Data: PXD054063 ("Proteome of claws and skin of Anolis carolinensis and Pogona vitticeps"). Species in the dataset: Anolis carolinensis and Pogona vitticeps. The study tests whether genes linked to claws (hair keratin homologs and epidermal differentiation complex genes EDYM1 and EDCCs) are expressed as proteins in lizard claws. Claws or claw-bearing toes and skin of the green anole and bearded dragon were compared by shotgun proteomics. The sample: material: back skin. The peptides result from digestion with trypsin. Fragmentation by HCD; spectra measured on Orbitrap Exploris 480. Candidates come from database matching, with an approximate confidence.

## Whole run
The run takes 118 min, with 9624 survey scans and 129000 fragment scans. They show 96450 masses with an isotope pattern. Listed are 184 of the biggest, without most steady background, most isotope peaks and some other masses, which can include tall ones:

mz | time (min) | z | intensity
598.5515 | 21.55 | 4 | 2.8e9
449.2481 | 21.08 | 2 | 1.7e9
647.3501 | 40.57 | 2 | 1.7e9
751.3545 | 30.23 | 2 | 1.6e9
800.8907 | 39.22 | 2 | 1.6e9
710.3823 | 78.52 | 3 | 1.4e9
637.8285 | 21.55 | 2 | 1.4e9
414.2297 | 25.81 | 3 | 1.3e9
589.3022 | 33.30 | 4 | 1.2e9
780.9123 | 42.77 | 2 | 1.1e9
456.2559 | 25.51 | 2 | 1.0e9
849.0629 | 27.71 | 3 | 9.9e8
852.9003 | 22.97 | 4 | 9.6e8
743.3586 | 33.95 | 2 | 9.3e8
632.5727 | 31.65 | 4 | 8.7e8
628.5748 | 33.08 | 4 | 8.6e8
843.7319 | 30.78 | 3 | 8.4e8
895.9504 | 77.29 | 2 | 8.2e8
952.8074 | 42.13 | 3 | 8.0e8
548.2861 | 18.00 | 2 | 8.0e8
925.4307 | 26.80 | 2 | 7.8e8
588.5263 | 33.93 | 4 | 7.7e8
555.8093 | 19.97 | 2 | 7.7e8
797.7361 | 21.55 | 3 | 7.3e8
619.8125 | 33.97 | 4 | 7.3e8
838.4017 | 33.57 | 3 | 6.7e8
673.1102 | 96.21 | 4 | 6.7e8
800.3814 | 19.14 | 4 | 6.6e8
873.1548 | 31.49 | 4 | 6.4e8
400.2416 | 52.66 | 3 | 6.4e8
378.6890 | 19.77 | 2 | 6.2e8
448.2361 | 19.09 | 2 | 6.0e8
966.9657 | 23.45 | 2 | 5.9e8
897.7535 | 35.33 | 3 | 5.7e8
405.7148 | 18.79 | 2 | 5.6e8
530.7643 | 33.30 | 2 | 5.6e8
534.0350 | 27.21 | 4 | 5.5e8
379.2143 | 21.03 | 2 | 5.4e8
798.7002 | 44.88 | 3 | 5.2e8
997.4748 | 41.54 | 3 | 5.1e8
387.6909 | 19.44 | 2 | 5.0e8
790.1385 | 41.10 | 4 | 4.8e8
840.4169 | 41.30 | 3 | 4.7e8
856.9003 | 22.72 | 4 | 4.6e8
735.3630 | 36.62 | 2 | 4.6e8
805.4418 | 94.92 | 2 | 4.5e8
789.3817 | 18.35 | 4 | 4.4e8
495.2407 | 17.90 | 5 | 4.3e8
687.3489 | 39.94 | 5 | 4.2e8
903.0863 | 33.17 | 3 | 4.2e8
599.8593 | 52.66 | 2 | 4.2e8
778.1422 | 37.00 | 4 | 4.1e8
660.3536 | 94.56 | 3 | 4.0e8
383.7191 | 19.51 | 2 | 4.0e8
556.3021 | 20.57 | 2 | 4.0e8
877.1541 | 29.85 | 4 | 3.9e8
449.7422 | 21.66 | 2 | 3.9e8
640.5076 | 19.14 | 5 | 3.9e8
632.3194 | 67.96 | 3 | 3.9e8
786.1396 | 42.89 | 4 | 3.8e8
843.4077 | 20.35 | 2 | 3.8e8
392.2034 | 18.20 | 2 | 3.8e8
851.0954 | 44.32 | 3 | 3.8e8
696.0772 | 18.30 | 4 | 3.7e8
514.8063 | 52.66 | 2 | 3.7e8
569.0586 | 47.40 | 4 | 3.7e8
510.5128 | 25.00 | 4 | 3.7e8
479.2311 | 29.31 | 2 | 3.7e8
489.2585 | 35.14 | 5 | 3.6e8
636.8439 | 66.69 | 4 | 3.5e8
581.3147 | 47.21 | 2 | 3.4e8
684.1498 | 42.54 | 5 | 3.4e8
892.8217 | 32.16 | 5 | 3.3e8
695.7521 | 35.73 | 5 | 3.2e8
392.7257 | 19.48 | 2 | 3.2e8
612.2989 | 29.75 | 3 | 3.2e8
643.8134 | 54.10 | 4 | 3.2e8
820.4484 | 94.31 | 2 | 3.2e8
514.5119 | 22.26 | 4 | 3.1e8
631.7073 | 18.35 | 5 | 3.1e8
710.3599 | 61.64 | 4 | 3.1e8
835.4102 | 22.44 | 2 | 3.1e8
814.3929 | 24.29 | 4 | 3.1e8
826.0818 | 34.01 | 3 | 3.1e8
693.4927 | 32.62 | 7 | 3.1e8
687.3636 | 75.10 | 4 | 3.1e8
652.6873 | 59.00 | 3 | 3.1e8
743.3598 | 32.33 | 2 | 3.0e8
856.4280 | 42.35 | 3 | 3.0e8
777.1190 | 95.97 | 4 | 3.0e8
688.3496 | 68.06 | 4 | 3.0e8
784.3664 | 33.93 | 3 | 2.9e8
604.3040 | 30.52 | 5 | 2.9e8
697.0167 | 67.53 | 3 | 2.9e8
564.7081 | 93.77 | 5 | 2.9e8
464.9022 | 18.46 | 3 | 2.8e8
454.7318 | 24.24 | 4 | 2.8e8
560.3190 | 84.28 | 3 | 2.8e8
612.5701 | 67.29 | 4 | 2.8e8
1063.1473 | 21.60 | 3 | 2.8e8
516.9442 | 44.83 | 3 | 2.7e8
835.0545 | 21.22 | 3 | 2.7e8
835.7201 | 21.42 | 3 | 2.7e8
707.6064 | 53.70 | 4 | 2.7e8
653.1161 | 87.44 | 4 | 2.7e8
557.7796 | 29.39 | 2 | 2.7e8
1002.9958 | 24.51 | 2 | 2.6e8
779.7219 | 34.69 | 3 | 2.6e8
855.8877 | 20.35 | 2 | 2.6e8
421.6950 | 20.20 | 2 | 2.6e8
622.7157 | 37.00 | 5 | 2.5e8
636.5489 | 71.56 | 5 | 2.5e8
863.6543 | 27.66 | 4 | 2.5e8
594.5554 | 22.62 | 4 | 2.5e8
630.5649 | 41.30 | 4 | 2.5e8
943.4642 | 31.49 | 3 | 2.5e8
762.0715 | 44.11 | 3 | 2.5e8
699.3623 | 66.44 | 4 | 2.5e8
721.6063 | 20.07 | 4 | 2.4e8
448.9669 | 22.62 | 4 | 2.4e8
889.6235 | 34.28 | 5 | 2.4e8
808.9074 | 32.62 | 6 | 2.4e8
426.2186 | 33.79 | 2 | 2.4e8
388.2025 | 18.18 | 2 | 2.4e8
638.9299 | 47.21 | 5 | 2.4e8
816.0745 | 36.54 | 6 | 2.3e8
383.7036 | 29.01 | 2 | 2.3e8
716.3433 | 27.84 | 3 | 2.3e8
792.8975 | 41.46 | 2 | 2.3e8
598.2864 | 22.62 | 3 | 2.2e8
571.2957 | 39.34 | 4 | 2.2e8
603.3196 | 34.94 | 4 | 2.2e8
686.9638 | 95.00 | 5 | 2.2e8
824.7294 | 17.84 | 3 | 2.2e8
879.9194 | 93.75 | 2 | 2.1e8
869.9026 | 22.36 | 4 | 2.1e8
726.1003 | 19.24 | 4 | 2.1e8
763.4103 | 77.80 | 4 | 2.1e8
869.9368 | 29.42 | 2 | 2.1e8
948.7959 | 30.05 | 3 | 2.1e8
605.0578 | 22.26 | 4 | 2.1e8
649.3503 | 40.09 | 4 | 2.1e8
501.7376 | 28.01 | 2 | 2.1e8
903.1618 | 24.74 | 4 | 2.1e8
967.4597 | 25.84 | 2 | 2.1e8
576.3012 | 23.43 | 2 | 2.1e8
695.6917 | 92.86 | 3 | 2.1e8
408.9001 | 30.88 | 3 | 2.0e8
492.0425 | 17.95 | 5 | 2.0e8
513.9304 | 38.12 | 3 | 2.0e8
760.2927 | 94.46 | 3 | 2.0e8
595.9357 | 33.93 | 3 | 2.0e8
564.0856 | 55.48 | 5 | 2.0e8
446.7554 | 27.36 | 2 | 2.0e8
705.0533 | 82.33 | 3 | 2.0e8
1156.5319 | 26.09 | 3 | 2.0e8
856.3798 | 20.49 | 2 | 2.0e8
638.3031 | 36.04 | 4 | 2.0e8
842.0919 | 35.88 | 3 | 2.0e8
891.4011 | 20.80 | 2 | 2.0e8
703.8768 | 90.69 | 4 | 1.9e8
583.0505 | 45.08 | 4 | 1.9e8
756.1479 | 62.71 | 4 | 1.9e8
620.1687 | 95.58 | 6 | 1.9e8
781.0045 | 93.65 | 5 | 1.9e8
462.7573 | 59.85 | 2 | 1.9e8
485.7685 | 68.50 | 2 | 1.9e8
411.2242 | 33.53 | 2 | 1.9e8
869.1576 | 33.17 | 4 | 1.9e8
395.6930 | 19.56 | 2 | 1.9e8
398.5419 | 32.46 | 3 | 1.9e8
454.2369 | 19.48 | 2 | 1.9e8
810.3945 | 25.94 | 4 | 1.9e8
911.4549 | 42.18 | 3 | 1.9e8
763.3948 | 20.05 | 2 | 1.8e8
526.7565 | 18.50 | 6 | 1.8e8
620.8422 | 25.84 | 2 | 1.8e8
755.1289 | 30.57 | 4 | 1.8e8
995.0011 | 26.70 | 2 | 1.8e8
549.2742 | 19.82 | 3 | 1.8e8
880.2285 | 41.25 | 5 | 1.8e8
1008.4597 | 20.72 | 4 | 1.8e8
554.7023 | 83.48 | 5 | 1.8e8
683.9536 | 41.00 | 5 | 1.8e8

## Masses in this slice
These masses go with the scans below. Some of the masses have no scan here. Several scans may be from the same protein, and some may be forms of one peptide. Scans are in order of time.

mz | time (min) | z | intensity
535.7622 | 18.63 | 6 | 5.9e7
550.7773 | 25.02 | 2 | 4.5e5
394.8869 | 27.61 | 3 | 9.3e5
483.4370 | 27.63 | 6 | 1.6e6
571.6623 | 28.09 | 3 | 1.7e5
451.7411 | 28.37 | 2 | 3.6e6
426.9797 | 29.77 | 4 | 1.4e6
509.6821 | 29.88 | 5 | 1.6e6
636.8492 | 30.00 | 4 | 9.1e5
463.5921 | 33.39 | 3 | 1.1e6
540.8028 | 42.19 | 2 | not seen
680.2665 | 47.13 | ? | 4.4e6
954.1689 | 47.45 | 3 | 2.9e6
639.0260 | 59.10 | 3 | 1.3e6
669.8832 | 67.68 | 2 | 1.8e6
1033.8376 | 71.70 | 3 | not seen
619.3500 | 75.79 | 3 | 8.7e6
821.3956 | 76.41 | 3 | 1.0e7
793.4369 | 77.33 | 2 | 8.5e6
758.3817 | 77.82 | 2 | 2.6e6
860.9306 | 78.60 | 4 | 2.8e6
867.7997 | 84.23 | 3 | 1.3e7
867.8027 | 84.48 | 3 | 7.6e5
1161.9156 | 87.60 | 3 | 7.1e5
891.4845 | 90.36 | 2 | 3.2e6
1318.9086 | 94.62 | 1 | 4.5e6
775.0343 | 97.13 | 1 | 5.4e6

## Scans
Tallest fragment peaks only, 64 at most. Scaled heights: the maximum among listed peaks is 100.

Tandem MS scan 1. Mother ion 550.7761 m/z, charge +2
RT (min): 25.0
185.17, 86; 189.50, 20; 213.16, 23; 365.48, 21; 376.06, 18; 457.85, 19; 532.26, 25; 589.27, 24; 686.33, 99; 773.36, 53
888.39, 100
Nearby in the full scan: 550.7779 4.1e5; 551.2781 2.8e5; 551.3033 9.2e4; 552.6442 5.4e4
Putative IDs:
1. VLDSPGPC(cam)AGK - 0.99
From: Titin (TTN, A0ABM5EUM0)
Annotated peaks: 185.17 = a2; 213.16 = b2; 532.26 = y5; 589.27 = y6; 686.33 = y7; 773.36 = y8; 888.39 = y9

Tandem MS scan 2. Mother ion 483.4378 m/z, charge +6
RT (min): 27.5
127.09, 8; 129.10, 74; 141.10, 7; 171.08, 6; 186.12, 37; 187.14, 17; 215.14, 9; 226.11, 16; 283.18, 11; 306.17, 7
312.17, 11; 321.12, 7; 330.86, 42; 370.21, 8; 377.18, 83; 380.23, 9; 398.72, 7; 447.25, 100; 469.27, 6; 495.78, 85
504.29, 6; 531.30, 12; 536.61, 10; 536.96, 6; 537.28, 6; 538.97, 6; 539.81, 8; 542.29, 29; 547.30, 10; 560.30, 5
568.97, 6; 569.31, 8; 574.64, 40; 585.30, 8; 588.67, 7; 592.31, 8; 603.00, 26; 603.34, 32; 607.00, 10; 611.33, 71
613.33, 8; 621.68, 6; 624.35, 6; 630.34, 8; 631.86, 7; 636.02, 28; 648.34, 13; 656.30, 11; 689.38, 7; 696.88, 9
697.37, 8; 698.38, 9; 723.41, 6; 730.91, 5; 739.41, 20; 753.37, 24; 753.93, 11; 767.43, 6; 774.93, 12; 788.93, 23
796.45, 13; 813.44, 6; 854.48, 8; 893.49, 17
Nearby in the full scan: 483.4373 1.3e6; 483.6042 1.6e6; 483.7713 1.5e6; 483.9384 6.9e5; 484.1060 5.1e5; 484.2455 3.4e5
Putative IDs:
1. GSGKPSRPSK(carb)SAVARDPIAPPGKPQNPR - 0.15
2. (carb)-GSGKPSRPSKSAVARDPIAPPGKPQNPR - 0.10
3. GSGK(carb)PSRPSKSAVARDPIAPPGKPQNPR - 0.05
4. anything else - 0.70
The peaks do not settle the modification site.
From: Titin (TTN, A0ABM5EUM0), if the peptide is right
Annotated peaks (best match): 186.12 = internal-GK; 283.18 = internal-GKP; 306.17 = y5(2+); 312.17 = b4-H2O; 330.86 = y9(3+); 370.21 = y6(2+); 380.23 = internal-PPGK; 398.72 = y7(2+); 447.25 = y8(2+); 495.78 = y9(2+); 531.30 = y10(2+); 542.29 = b16(3+); 574.64 = b17(3+); 592.31 = b12(2+); 611.33 = y5; 613.33 = internal-PSK(carb)SAV; 624.35 = y18(3+); 636.02 = b19(3+); 739.41 = y6; 796.45 = y7; 893.49 = y8

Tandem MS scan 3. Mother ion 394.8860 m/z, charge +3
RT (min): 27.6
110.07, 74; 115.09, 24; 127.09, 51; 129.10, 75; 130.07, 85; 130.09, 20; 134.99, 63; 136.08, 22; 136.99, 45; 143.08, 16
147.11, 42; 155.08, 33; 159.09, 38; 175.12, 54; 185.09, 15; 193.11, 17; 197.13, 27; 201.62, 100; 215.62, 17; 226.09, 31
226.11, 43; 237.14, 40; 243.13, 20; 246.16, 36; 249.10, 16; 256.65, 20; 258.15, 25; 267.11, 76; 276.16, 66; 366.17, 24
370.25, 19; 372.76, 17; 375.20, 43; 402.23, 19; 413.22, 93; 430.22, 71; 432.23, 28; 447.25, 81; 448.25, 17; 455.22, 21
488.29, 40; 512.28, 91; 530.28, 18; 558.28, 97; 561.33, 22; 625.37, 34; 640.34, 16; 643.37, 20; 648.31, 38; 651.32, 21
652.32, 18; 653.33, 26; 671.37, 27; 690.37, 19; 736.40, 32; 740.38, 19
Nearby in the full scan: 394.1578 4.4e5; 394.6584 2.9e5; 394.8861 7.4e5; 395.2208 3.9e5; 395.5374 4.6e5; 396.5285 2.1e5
Putative IDs:
1. RSWQIVHEK - 0.99
From: Titin (TTN, A0ABM5EUM0)
Annotated peaks: 110.07 = imm H; 129.10 = y1-H2O; 130.09 = y1-NH3; 147.11 = y1; 159.09 = imm W; 215.62 = b3(2+); 256.65 = y4(2+); 258.15 = y2-H2O; 276.16 = y2; 402.23 = a3; 413.22 = y3; 430.22 = b3; 512.28 = y4; 558.28 = b4; 625.37 = y5; 643.37 = a5; 671.37 = b5; 736.40 = y6-NH3

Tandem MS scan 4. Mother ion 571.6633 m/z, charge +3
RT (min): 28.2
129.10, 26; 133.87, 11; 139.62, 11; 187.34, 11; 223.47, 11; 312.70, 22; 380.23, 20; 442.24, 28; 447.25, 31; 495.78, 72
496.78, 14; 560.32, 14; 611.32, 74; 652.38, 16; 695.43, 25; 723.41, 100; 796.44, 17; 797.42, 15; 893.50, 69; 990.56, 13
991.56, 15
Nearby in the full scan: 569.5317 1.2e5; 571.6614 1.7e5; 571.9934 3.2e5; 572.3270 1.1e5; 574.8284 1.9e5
Putative IDs:
1. VARDPIAPPGKPQNPR - 0.90
From: Titin (TTN, A0ABM5EUM0)
Annotated peaks: 380.23 = internal-PPGK; 442.24 = b4; 447.25 = y8(2+); 495.78 = y9(2+); 611.32 = y5; 652.38 = b6; 695.43 = a7; 723.41 = b7; 796.44 = y7; 893.50 = y8; 990.56 = y9

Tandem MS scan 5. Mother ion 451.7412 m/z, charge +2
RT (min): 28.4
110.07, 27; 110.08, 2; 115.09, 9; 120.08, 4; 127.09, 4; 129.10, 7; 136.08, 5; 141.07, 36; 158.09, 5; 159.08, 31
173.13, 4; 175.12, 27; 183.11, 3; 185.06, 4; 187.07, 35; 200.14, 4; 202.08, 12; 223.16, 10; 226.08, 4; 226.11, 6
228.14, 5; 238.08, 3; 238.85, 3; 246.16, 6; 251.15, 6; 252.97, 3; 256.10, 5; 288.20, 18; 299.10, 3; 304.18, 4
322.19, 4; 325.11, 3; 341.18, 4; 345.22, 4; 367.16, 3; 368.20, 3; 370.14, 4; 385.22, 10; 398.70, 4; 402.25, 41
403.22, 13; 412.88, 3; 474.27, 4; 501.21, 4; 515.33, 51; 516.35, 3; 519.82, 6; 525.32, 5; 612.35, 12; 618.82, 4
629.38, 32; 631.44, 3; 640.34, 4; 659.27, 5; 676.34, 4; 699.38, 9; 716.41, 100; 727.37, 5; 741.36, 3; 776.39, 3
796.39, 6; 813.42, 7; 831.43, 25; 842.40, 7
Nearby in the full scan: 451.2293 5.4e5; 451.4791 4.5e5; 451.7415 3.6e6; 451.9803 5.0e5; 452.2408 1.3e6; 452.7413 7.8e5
Putative IDs:
1. ADSNLNLR - 0.99
From: Titin (TTN, A0ABM5EUM0)
Annotated peaks: 158.09 = y1-NH3; 159.08 = a2; 175.12 = y1; 187.07 = b2; 200.14 = internal-NL-CO; 202.08 = internal-SN; 228.14 = internal-NL; 256.10 = b3-H2O; 288.20 = y2; 370.14 = b4-H2O; 385.22 = y3-NH3; 402.25 = y3; 515.33 = y4; 612.35 = y5-NH3; 629.38 = y5; 699.38 = y6-NH3; 716.41 = y6; 813.42 = y7-H2O; 831.43 = y7

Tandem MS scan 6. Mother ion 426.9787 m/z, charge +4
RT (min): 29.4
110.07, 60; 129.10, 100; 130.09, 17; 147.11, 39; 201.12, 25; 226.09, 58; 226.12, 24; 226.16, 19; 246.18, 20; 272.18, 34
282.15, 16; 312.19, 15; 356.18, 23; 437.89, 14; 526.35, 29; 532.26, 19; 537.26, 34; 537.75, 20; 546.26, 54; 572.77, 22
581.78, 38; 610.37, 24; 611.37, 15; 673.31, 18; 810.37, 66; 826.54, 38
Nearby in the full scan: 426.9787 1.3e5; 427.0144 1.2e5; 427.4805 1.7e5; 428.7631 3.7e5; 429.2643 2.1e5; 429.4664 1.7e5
Putative IDs:
1. C(cam)REQVHPPSAPTVVK - 0.90
From: Titin (TTN, A0ABM5EUM0)
Annotated peaks: 110.07 = imm H; 129.10 = y1-H2O; 130.09 = y1-NH3; 147.11 = y1; 201.12 = internal-TV; 246.18 = y2; 272.18 = y5(2+); 282.15 = internal-PPS; 537.26 = b9-H2O(2+); 537.75 = b9-NH3(2+); 546.26 = b9(2+); 572.77 = b10-H2O(2+); 581.78 = b10(2+); 673.31 = b5; 810.37 = b6

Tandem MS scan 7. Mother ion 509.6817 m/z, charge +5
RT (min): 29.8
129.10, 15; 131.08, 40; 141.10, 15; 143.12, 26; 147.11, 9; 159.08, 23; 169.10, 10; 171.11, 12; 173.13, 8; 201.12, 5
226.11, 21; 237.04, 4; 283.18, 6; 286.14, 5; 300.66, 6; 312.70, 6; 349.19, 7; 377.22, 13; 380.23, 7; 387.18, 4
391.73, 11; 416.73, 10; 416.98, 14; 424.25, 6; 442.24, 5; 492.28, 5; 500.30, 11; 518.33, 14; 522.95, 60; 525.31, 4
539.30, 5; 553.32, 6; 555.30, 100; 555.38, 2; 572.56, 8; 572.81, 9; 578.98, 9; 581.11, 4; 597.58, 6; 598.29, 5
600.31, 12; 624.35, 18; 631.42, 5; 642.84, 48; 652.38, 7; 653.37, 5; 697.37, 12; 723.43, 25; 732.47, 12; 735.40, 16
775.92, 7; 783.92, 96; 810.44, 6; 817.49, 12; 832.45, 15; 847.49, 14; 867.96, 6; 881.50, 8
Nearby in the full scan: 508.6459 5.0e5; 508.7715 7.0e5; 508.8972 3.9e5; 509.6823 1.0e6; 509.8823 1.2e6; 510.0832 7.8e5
Putative IDs:
1. SAVARDPIAPPGKPQNPRVTDTTR - 0.90
From: Titin (TTN, A0ABM5EUM0)
Annotated peaks: 131.08 = a2; 141.10 = internal-AP-CO; 143.12 = internal-AV-CO; 159.08 = b2; 169.10 = internal-AP; 171.11 = internal-AV; 173.13 = internal-VT-CO; 201.12 = internal-VT; 283.18 = internal-PGK; 300.66 = b6(2+); 349.19 = b7(2+); 377.22 = y3; 380.23 = internal-PPGK; 442.24 = internal-VARD; 522.95 = y14(3+); 555.30 = y15(3+); 578.98 = y16(3+); 600.31 = b6; 642.84 = y11(2+); 697.37 = b7; 735.40 = y13(2+); 783.92 = y14(2+); 810.44 = b8; 832.45 = y15(2+); 881.50 = b9

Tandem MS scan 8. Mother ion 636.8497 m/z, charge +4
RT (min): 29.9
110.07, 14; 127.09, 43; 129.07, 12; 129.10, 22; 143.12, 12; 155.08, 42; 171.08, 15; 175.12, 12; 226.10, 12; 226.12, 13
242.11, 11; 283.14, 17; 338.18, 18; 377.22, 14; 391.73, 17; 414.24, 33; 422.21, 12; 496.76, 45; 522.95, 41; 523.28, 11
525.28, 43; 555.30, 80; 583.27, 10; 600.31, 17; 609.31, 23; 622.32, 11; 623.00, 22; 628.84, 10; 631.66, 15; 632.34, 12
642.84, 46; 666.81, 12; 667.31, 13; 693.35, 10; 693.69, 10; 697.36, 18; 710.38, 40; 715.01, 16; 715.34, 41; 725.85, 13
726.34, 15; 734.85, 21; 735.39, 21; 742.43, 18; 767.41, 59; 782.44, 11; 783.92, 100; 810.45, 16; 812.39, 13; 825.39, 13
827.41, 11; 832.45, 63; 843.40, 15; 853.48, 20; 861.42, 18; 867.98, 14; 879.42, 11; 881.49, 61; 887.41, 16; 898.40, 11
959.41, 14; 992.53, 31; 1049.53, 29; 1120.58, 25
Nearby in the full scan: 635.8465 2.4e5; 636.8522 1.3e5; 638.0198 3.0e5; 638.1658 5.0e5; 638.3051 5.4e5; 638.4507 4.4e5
Same neutral mass as scan 7, at another charge and at about the same time. The peaks in common include that scan's b9, y3, y11(2+), y13(2+), y14(2+), y14(3+), y15(2+) and y15(3+).
Putative IDs:
1. SAVARDPIAPPGKPQNPRVTDTTR - 0.90
From: Titin (TTN, A0ABM5EUM0)
Annotated peaks: 175.12 = y1; 377.22 = y3; 522.95 = y14(3+); 555.30 = y15(3+); 600.31 = b6; 632.34 = prec-H2O(4+); 642.84 = y11(2+); 697.36 = b7; 735.39 = y13(2+); 783.92 = y14(2+); 810.45 = b8; 832.45 = y15(2+); 867.98 = y16(2+); 881.49 = b9
Another precursor seems to contribute: GPAGPQGPSGAPGPK [z=2] - 155.08 = b2; 283.14 = b4; 710.38 = y8; 767.41 = y9; 992.53 = y11; 1120.58 = y13

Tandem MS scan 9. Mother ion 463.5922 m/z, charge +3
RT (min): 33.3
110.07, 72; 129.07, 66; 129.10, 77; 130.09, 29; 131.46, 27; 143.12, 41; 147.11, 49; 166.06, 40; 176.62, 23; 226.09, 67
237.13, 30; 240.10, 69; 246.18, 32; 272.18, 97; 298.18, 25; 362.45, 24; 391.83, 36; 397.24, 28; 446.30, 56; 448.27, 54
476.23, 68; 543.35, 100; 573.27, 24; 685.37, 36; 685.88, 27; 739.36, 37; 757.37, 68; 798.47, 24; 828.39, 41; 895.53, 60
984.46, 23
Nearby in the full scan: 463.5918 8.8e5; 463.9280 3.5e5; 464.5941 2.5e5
Relative to scan 6, the neutral mass is about 316.13 Da lighter. Shared peaks include scan 6's y1, y2 and y5(2+).
Putative IDs:
1. EQVHPPSAPTVVK - 0.99
From: Titin (TTN, A0ABM5EUM0)
Annotated peaks: 110.07 = imm H; 129.10 = y1-H2O; 130.09 = y1-NH3; 147.11 = y1; 237.13 = internal-VH; 240.10 = b2-H2O; 246.18 = y2; 272.18 = y5(2+); 298.18 = internal-PTV; 397.24 = internal-PTVV; 446.30 = y4; 448.27 = y9(2+); 476.23 = b4-H2O; 543.35 = y5; 573.27 = b5-H2O; 757.37 = b7-H2O; 798.47 = y8; 828.39 = b8-H2O; 895.53 = y9

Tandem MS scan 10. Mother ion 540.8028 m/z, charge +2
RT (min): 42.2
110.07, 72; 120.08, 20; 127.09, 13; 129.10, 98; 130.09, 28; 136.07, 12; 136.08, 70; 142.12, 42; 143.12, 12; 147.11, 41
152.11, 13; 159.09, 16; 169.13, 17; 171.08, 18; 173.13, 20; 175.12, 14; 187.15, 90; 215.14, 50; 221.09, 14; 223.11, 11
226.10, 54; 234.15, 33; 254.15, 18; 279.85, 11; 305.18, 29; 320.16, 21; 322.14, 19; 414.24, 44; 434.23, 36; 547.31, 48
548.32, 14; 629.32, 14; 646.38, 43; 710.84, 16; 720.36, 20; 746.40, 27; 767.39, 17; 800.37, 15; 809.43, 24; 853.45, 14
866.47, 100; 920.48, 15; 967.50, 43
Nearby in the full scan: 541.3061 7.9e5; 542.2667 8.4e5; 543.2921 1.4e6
Putative IDs:
1. LTGYVIEASK - 0.99
From: Titin (TTN, A0ABM5EUM0)
Annotated peaks: 129.10 = y1-H2O; 130.09 = y1-NH3; 136.08 = imm Y; 147.11 = y1; 187.15 = a2; 215.14 = b2; 221.09 = internal-GY; 234.15 = y2; 254.15 = b3-H2O; 305.18 = y3; 320.16 = internal-GYV; 322.14 = internal-TGY; 434.23 = y4; 547.31 = y5; 646.38 = y6; 866.47 = y8; 967.50 = y9

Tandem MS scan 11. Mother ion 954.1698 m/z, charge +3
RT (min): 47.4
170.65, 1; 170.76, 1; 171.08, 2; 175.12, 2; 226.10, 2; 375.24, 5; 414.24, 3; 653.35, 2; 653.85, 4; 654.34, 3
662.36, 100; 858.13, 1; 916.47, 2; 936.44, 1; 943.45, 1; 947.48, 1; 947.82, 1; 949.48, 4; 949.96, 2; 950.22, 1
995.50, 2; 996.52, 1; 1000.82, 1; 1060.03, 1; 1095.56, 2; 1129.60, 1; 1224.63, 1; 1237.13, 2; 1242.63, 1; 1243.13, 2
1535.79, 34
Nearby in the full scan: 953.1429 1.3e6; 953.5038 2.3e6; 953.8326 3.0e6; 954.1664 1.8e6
Putative IDs:
1. ASEASRPVLAQNPVDPPGRPEVTDVTR with an M+2 precursor - 0.60
2. anything else - 0.40
From: Titin (TTN, A0ABM5EUM0), if the peptide is right
Annotated peaks: 175.12 = y1; 375.24 = y3; 653.35 = y12-H2O(2+); 653.85 = y12-NH3(2+); 662.36 = y12(2+); 916.47 = y8; 947.82 = prec-NH3(3+); 1129.60 = y10; 1224.63 = b12; 1242.63 = b24(2+); 1243.13 = b24(2+) M+1; 1535.79 = b15

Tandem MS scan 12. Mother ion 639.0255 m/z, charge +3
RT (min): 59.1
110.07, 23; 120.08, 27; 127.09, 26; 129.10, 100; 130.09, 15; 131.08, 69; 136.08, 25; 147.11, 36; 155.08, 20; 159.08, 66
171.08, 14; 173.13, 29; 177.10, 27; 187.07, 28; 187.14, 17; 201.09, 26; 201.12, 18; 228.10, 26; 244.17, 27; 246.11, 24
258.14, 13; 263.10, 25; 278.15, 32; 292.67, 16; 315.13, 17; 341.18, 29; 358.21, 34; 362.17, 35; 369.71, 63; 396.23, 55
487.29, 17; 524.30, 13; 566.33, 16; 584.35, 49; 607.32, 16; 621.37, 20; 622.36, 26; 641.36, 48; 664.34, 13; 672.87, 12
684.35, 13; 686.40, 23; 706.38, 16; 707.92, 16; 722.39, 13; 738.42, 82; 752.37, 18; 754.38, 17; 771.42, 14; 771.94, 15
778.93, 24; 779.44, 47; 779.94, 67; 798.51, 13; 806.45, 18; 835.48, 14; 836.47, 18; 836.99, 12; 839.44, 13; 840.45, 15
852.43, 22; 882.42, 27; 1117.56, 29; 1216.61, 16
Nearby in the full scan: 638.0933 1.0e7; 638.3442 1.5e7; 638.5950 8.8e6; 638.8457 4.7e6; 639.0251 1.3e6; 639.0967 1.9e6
Putative IDs:
1. SASIIVKVYDTPGPPGSVK - 0.99
From: Titin (TTN, A0ABM5EUM0)
Annotated peaks: 127.09 = internal-PG-CO; 129.10 = y1-H2O; 130.09 = y1-NH3; 131.08 = a2; 136.08 = imm Y; 147.11 = y1; 155.08 = internal-PG; 159.08 = b2; 173.13 = internal-SI-CO; 201.12 = internal-SI; 228.10 = b3-H2O; 246.11 = b3; 292.67 = y6(2+); 341.18 = b4-H2O; 369.71 = y8(2+); 487.29 = y5; 566.33 = y6-H2O; 584.35 = y6; 641.36 = y7; 664.34 = y13-NH3(2+); 672.87 = y13(2+); 706.38 = b14-NH3(2+); 722.39 = y14(2+); 738.42 = y8; 778.93 = y15(2+); 798.51 = b8; 835.48 = y16(2+); 1117.56 = y11; 1216.61 = y12

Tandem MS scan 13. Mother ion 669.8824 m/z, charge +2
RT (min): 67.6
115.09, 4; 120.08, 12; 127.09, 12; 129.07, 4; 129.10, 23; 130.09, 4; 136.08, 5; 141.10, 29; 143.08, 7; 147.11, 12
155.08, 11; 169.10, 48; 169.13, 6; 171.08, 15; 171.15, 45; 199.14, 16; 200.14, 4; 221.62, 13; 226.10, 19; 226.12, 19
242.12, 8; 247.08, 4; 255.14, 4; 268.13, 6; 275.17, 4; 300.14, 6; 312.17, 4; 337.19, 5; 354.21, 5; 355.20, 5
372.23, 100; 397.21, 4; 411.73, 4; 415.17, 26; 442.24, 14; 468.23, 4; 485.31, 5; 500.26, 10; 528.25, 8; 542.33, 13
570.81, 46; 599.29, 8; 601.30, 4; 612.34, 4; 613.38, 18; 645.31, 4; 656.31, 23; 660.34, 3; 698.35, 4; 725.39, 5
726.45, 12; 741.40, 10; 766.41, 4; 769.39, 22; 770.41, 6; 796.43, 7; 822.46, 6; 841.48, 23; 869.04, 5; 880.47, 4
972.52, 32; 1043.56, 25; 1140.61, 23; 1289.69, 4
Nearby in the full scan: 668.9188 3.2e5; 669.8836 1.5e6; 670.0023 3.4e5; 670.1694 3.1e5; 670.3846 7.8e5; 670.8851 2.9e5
Putative IDs:
1. VVPAMDLAGIPQK - 0.99
From: Titin (TTN, A0ABM5EUM0)
Annotated peaks: 129.07 = internal-AG; 129.10 = y1-H2O; 130.09 = y1-NH3; 141.10 = internal-PA-CO; 147.11 = y1; 169.10 = internal-PA; 171.15 = a2; 199.14 = b2; 226.12 = internal-PQ; 247.08 = internal-MD; 275.17 = y2; 300.14 = internal-PAM; 354.21 = y3-H2O; 355.20 = y3-NH3; 372.23 = y3; 415.17 = internal-PAMD; 485.31 = y4; 528.25 = internal-PAMDL; 542.33 = y5; 570.81 = y11(2+); 599.29 = internal-PAMDLA; 613.38 = y6; 726.45 = y7; 841.48 = y8; 972.52 = y9; 1043.56 = y10; 1140.61 = y11

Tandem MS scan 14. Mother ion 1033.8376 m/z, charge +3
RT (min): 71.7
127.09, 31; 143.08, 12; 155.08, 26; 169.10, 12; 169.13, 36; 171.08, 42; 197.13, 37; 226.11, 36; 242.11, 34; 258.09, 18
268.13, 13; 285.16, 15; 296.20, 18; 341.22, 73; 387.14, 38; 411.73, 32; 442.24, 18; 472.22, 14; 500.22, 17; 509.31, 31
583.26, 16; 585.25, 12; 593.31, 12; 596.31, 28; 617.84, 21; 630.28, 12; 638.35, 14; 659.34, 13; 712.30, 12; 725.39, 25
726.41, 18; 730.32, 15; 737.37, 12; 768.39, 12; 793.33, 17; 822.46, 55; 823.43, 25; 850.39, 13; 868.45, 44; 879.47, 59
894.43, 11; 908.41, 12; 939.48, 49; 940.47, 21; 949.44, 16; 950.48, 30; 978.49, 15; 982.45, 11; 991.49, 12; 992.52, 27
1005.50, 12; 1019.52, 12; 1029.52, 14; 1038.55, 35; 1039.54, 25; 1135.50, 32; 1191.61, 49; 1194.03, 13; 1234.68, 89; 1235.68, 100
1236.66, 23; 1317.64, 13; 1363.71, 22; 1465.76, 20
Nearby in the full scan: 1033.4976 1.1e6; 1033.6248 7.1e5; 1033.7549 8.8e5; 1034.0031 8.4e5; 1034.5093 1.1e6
Putative IDs:
1. VSAENEYGVGEPC(cam)ELTEPVVATEEPAPPK with an M+1 precursor - 0.90
From: Titin (TTN, A0ABM5EUM0)
Annotated peaks: 169.10 = b2-H2O; 296.20 = internal-PVV; 341.22 = y3; 387.14 = internal-EPC(cam); 500.22 = internal-PC(cam)EL; 509.31 = y5; 617.84 = y12(2+); 630.28 = b6; 638.35 = y6; 793.33 = b7; 868.45 = y8; 939.48 = y9; 949.44 = b9; 1038.55 = y10; 1135.50 = b11; 1234.68 = y12; 1235.68 = y12 M+1; 1363.71 = y13

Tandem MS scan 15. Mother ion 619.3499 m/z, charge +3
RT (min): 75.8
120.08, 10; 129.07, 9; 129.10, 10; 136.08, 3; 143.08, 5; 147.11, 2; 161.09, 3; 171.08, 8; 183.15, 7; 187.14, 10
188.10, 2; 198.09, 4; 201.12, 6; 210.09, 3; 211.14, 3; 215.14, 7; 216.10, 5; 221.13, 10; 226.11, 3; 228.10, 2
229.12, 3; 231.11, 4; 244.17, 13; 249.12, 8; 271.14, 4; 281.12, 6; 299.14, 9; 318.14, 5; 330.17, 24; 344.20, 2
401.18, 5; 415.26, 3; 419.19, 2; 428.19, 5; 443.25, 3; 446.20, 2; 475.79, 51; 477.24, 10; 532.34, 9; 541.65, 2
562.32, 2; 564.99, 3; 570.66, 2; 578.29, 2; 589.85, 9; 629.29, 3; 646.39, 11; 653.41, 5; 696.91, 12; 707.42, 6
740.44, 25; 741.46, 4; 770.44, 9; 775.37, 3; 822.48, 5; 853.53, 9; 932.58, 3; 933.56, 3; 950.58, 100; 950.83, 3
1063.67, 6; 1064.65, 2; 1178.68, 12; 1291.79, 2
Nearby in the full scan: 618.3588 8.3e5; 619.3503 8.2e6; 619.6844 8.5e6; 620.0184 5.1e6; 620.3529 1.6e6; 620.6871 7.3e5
Putative IDs:
1. AGSTFTIDIPISGRPVPK - 0.99
From: Titin (TTN, A0ABM5EUM0)
Annotated peaks: 120.08 = imm F; 129.07 = b2; 129.10 = y1-H2O; 147.11 = y1; 183.15 = internal-IP-CO; 187.14 = internal-TI-CO; 188.10 = a3; 198.09 = b3-H2O; 201.12 = internal-IS; 211.14 = internal-IP; 215.14 = internal-TI; 216.10 = b3; 221.13 = internal-TF-CO; 229.12 = internal-ID; 231.11 = internal-TF-H2O; 244.17 = y2; 249.12 = internal-TF; 299.14 = b4-H2O; 330.17 = internal-TID; 443.25 = internal-TIDI; 446.20 = b5-H2O; 475.79 = y9(2+); 477.24 = internal-FTID; 532.34 = y10(2+); 589.85 = y11(2+); 646.39 = y12(2+); 653.41 = y6; 696.91 = y13(2+); 740.44 = y7; 770.44 = y14(2+); 775.37 = b8-H2O; 853.53 = y8; 932.58 = y9-H2O; 933.56 = y9-NH3; 950.58 = y9; 1063.67 = y10; 1178.68 = y11; 1291.79 = y12

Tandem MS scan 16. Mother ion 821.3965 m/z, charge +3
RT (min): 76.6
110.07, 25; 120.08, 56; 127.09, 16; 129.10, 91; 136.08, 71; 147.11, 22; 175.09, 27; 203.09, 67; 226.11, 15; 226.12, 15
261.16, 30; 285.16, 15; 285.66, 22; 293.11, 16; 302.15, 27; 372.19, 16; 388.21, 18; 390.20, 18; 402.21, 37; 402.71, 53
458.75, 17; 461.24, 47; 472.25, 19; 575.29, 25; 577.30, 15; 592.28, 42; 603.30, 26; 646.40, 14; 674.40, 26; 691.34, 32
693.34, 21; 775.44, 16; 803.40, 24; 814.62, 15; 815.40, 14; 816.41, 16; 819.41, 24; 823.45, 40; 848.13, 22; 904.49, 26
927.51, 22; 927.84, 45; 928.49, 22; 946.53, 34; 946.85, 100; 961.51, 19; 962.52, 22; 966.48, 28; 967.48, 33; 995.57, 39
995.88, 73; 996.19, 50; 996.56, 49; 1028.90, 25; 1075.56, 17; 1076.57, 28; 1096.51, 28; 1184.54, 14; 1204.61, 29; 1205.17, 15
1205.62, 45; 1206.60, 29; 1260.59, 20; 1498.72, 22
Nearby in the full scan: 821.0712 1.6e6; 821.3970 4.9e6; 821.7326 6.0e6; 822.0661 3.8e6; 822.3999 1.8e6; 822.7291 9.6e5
Putative IDs:
1. FRVTGLTEGNEYEFQVMAENK - 0.99
From: Titin (TTN, A0ABM5EUM0)
Annotated peaks: 120.08 = imm F; 129.10 = y1-H2O; 136.08 = imm Y; 147.11 = y1; 261.16 = y2; 302.15 = internal-VMA; 372.19 = y3-H2O; 390.20 = y3; 461.24 = y4; 472.25 = b9-H2O(2+); 592.28 = y5; 674.40 = b6; 691.34 = y6; 775.44 = b7; 815.40 = prec-H2O(3+); 819.41 = y7; 904.49 = b8; 961.51 = b9; 966.48 = y8; 967.48 = y8 M+1; 1075.56 = b10; 1204.61 = b11

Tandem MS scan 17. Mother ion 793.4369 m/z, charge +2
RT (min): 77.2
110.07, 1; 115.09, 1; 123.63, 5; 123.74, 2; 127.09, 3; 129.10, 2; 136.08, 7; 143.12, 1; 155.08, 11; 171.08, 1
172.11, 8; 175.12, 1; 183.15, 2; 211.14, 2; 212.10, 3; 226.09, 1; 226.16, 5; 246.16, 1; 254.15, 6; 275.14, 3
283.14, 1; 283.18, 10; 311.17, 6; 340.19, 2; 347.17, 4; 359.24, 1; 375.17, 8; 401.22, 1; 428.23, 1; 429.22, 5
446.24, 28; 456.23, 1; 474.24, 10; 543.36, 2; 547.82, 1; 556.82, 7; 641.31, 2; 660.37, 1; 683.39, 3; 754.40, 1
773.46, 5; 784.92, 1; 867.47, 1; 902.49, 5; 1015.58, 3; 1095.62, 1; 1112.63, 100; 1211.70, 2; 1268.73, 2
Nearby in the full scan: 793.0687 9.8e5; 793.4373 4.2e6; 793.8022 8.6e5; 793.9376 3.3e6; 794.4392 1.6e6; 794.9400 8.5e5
Putative IDs:
1. YGPGVPLETEAIIAR - 0.99
From: Titin (TTN, A0ABM5EUM0)
Annotated peaks: 127.09 = internal-GP-CO; 136.08 = imm Y; 155.08 = internal-GP; 175.12 = y1; 183.15 = internal-PL-CO; 211.14 = internal-PL; 212.10 = internal-GPG; 246.16 = y2; 254.15 = internal-PGV; 311.17 = internal-GPGV; 340.19 = internal-PLE; 347.17 = a4; 359.24 = y3; 375.17 = b4; 446.24 = a5; 456.23 = b5-H2O; 474.24 = b5; 543.36 = y5; 547.82 = y10-H2O(2+); 556.82 = y10(2+); 641.31 = internal-PLETEA; 683.39 = y13(2+); 773.46 = y7; 784.92 = prec-NH3(2+); 902.49 = y8; 1015.58 = y9; 1112.63 = y10; 1211.70 = y11; 1268.73 = y12

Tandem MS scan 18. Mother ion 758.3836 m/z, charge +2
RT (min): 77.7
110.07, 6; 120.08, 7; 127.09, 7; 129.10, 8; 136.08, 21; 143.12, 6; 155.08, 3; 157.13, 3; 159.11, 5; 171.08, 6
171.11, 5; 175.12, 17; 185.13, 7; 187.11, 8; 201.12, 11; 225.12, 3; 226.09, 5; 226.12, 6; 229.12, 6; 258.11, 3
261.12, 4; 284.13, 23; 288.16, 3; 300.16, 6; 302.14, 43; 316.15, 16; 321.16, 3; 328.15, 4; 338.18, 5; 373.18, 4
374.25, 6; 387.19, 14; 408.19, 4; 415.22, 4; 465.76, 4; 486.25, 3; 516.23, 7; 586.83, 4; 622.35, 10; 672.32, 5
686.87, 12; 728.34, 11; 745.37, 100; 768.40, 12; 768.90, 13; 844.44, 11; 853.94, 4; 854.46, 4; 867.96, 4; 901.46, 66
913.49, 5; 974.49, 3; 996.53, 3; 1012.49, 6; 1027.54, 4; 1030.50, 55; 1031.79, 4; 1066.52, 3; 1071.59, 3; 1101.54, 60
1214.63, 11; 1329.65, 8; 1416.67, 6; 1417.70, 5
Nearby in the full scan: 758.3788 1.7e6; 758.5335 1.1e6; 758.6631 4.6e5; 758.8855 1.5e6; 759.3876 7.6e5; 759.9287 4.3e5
Putative IDs:
1. VSDLAEGVPYFYR - 0.99
From: Titin (TTN, A0ABM5EUM0)
Annotated peaks: 120.08 = imm F; 136.08 = imm Y; 157.13 = internal-LA-CO; 159.11 = a2; 175.12 = y1; 185.13 = internal-LA; 187.11 = b2; 201.12 = internal-DL-CO; 229.12 = internal-DL; 258.11 = internal-AEG; 261.12 = internal-PY; 284.13 = b3-H2O; 300.16 = internal-DLA; 302.14 = b3; 316.15 = internal-SDL; 321.16 = y2-NH3; 338.18 = y2; 387.19 = internal-SDLA; 408.19 = internal-PYF; 415.22 = b4; 672.32 = b7; 728.34 = y5-NH3; 745.37 = y5; 844.44 = y6; 901.46 = y7; 1012.49 = y8-H2O; 1030.50 = y8; 1101.54 = y9; 1214.63 = y10; 1329.65 = y11; 1416.67 = y12

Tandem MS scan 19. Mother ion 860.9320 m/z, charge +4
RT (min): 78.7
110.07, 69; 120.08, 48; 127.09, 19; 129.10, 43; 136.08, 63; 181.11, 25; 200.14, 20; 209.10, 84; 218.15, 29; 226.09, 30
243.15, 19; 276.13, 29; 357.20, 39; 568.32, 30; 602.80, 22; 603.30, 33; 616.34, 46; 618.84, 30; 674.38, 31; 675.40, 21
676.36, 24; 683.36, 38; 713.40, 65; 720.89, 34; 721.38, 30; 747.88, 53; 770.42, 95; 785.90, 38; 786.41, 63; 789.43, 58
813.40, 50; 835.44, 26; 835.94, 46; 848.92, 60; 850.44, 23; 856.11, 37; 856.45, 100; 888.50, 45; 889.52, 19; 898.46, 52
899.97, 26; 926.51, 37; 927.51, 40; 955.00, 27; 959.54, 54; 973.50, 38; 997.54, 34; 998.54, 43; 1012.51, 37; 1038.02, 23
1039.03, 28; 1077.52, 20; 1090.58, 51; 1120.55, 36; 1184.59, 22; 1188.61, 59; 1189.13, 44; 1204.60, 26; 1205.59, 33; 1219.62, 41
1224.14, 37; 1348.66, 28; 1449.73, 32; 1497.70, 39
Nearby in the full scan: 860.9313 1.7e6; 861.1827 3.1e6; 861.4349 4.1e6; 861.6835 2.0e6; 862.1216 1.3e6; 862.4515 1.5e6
Putative IDs:
1. FRVTGLTEGNEYEFQVMAENKAGVGPPSGISR - 0.90
From: Titin (TTN, A0ABM5EUM0)
Annotated peaks: 120.08 = imm F; 136.08 = imm Y; 357.20 = y7(2+); 602.80 = b11(2+); 616.34 = y6; 676.36 = y14-NH3(2+); 713.40 = y7; 770.42 = y8; 785.90 = y16(2+); 786.41 = y16(2+) M+1; 835.44 = y17(2+); 835.94 = y17(2+) M+1; 926.51 = y10; 927.51 = y10 M+1; 997.54 = y11; 1204.60 = b11

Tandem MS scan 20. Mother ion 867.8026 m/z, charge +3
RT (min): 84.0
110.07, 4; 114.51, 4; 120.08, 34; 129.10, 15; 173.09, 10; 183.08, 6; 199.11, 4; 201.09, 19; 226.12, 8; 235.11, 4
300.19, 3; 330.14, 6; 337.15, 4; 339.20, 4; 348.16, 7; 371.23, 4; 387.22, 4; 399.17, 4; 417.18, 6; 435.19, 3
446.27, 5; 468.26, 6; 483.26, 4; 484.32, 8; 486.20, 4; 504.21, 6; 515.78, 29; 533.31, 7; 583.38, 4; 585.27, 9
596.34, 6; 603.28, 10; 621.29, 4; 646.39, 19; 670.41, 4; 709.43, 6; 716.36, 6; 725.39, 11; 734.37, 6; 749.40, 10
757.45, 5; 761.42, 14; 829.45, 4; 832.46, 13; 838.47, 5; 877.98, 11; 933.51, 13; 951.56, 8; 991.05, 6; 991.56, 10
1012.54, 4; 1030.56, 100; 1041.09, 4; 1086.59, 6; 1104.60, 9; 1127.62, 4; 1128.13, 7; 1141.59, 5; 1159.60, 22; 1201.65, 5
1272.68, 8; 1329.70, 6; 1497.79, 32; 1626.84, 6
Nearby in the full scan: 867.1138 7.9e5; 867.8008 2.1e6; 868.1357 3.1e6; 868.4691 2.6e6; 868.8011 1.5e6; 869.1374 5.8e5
Putative IDs:
1. EAFSSVIIKEPQIEPTADLSGITR - 0.99
From: Titin (TTN, A0ABM5EUM0)
Annotated peaks: 120.08 = imm F; 173.09 = a2; 183.08 = b2-H2O; 199.11 = internal-PT; 201.09 = b2; 235.11 = internal-FS; 300.19 = internal-SVI; 330.14 = b3-H2O; 339.20 = internal-PQI; 348.16 = b3; 371.23 = internal-IKE; 387.22 = internal-SSVI; 417.18 = b4-H2O; 435.19 = b4; 446.27 = y4; 483.26 = internal-KEPQ; 504.21 = b5-H2O; 515.78 = y10(2+); 533.31 = y5; 603.28 = b6-H2O; 621.29 = b6; 646.39 = y6; 716.36 = b7-H2O; 734.37 = b7; 749.40 = y14(2+); 761.42 = y7; 829.45 = b8-H2O; 832.46 = y8; 877.98 = y16(2+); 933.51 = y9; 991.05 = y18(2+); 991.56 = y18(2+) M+1; 1012.54 = y10-H2O; 1030.56 = y10; 1086.59 = b10-H2O; 1104.60 = b10; 1127.62 = y21(2+); 1128.13 = y21(2+) M+1; 1141.59 = y11-H2O; 1159.60 = y11; 1201.65 = b11; 1272.68 = y12; 1329.70 = b12; 1497.79 = y14; 1626.84 = y15

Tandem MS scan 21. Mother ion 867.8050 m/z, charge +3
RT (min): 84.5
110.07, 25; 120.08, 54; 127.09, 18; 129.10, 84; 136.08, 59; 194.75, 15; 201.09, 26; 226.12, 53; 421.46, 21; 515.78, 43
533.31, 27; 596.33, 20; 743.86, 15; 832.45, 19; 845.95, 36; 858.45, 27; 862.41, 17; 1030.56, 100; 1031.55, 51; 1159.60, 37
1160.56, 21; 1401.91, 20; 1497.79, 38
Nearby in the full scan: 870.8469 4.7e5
Same precursor as scan 20 and at about the same time. Recurring here: scan 20's b2, y5, y8, y10, y10(2+), y11 and y14.
Putative IDs:
1. EAFSSVIIKEPQIEPTADLSGITR - 0.90
From: Titin (TTN, A0ABM5EUM0)
Annotated peaks: 120.08 = imm F; 201.09 = b2; 515.78 = y10(2+); 533.31 = y5; 832.45 = y8; 1030.56 = y10; 1159.60 = y11; 1497.79 = y14

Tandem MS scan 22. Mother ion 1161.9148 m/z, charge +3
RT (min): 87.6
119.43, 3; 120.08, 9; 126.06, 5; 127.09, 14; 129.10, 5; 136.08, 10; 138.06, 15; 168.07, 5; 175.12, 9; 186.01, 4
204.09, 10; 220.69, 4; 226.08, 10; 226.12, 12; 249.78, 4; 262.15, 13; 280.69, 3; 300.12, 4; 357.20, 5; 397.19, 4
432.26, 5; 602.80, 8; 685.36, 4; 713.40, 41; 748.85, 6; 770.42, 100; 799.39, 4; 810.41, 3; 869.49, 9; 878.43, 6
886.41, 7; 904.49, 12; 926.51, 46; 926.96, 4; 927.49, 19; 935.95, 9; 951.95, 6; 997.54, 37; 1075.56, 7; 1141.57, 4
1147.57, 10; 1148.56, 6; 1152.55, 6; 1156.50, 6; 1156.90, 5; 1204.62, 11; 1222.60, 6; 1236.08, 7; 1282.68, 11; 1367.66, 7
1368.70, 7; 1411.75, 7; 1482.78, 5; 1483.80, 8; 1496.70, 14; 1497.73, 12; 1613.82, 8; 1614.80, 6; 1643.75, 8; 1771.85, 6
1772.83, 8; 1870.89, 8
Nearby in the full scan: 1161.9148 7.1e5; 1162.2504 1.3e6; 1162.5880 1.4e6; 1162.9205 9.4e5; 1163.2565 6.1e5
Relative to scan 19, the neutral mass is about 43.02 Da heavier. Recurring here: scan 19's b11, b11(2+), y7, y7(2+), y8, y10 and y11.
Putative IDs:
1. FRVTGLTEGNEYEFQVMAENK(carb)AGVGPPSGISR - 0.90
From: Titin (TTN, A0ABM5EUM0)
Annotated peaks: 120.08 = imm F; 136.08 = imm Y; 175.12 = y1; 262.15 = y2; 357.20 = y7(2+); 432.26 = y4; 602.80 = b11(2+); 713.40 = y7; 748.85 = b13(2+); 770.42 = y8; 869.49 = y9; 886.41 = b15(2+); 904.49 = b8; 926.51 = y10; 926.96 = b16-H2O(2+); 935.95 = b16(2+); 997.54 = y11; 1075.56 = b10; 1204.62 = b11; 1282.68 = y13; 1367.66 = b12; 1411.75 = y14; 1482.78 = y15; 1496.70 = b13; 1613.82 = y16; 1643.75 = b14; 1771.85 = b15; 1870.89 = b16

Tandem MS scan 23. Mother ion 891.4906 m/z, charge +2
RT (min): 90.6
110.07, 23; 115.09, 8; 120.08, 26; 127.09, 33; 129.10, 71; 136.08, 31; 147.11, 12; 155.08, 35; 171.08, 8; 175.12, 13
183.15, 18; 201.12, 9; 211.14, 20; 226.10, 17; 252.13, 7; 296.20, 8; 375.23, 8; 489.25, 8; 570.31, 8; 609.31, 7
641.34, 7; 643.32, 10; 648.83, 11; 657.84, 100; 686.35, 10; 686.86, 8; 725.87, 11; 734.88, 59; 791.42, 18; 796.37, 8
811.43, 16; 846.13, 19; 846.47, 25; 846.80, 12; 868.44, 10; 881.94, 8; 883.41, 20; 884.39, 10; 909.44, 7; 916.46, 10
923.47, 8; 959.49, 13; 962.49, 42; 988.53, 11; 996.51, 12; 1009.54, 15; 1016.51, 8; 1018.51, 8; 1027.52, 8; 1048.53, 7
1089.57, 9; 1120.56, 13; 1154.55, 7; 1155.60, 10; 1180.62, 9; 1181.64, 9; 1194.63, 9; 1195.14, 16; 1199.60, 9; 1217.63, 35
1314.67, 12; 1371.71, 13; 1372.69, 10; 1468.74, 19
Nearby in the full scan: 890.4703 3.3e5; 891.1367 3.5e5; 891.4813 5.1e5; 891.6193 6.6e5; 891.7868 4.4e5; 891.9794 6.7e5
Putative IDs:
1. ISLPGPPGTPEVFDISR - 0.90
From: Titin (TTN, A0ABM5EUM0)
Annotated peaks: 120.08 = imm F; 127.09 = internal-PG-CO; 155.08 = internal-PG; 175.12 = y1; 183.15 = internal-LP-CO; 201.12 = b2; 211.14 = internal-LP; 252.13 = internal-PGP; 296.20 = b3-H2O; 375.23 = y3; 609.31 = y11(2+); 648.83 = y12-H2O(2+); 657.84 = y12(2+); 686.35 = y13(2+); 725.87 = y14-H2O(2+); 734.88 = y14(2+); 791.42 = y15(2+); 962.49 = y8; 1120.56 = y10; 1199.60 = y11-H2O; 1217.63 = y11; 1314.67 = y12; 1371.71 = y13; 1468.74 = y14

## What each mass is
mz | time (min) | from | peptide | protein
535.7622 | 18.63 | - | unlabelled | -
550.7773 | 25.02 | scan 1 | VLDSPGPC(cam)AGK | TTN
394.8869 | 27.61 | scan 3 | RSWQIVHEK | TTN
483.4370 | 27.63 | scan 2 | GSGKPSRPSK(carb)SAVARDPIAPPGKPQNPR (only a guess) | TTN, if the peptide is right
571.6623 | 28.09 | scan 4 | VARDPIAPPGKPQNPR | TTN
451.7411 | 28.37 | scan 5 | ADSNLNLR | TTN
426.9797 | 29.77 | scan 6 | C(cam)REQVHPPSAPTVVK | TTN
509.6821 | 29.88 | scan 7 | SAVARDPIAPPGKPQNPRVTDTTR | TTN
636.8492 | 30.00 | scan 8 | SAVARDPIAPPGKPQNPRVTDTTR | TTN
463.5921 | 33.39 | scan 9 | EQVHPPSAPTVVK | TTN
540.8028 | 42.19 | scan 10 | LTGYVIEASK | TTN
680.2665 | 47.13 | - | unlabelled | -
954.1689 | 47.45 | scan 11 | ASEASRPVLAQNPVDPPGRPEVTDVTR with an M+2 precursor (uncertain) | TTN, if the peptide is right
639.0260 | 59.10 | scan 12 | SASIIVKVYDTPGPPGSVK | TTN
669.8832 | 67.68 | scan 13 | VVPAMDLAGIPQK | TTN
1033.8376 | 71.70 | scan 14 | VSAENEYGVGEPC(cam)ELTEPVVATEEPAPPK with an M+1 precursor | TTN
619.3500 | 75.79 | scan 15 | AGSTFTIDIPISGRPVPK | TTN
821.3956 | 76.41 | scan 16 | FRVTGLTEGNEYEFQVMAENK | TTN
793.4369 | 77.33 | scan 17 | YGPGVPLETEAIIAR | TTN
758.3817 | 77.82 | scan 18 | VSDLAEGVPYFYR | TTN
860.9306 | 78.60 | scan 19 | FRVTGLTEGNEYEFQVMAENKAGVGPPSGISR | TTN
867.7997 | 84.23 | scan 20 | EAFSSVIIKEPQIEPTADLSGITR | TTN
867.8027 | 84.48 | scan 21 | EAFSSVIIKEPQIEPTADLSGITR | TTN
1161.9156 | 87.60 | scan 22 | FRVTGLTEGNEYEFQVMAENK(carb)AGVGPPSGISR | TTN
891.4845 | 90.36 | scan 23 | ISLPGPPGTPEVFDISR | TTN
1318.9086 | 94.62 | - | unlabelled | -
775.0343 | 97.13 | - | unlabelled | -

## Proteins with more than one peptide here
- Scans 1, 3, 4, 5, 6, 7, 8, 9, 10, 12, 13, 14, 15, 16, 17, 18, 19, 20, 21, 22 and 23: 18 peptides of Titin (TTN, A0ABM5EUM0). These scans cover residues 30286-30317, 30321-30335, 30468-30475, 30567-30575, 30583-30624, 30705-30728, 30735-30752, 31211-31221, 31295-31309, 31602-31620, 31741-31750, 31809-31821, 32004-32020 and 32098-32121 of its 35318 residues. Scans 2 and 11 may belong here too.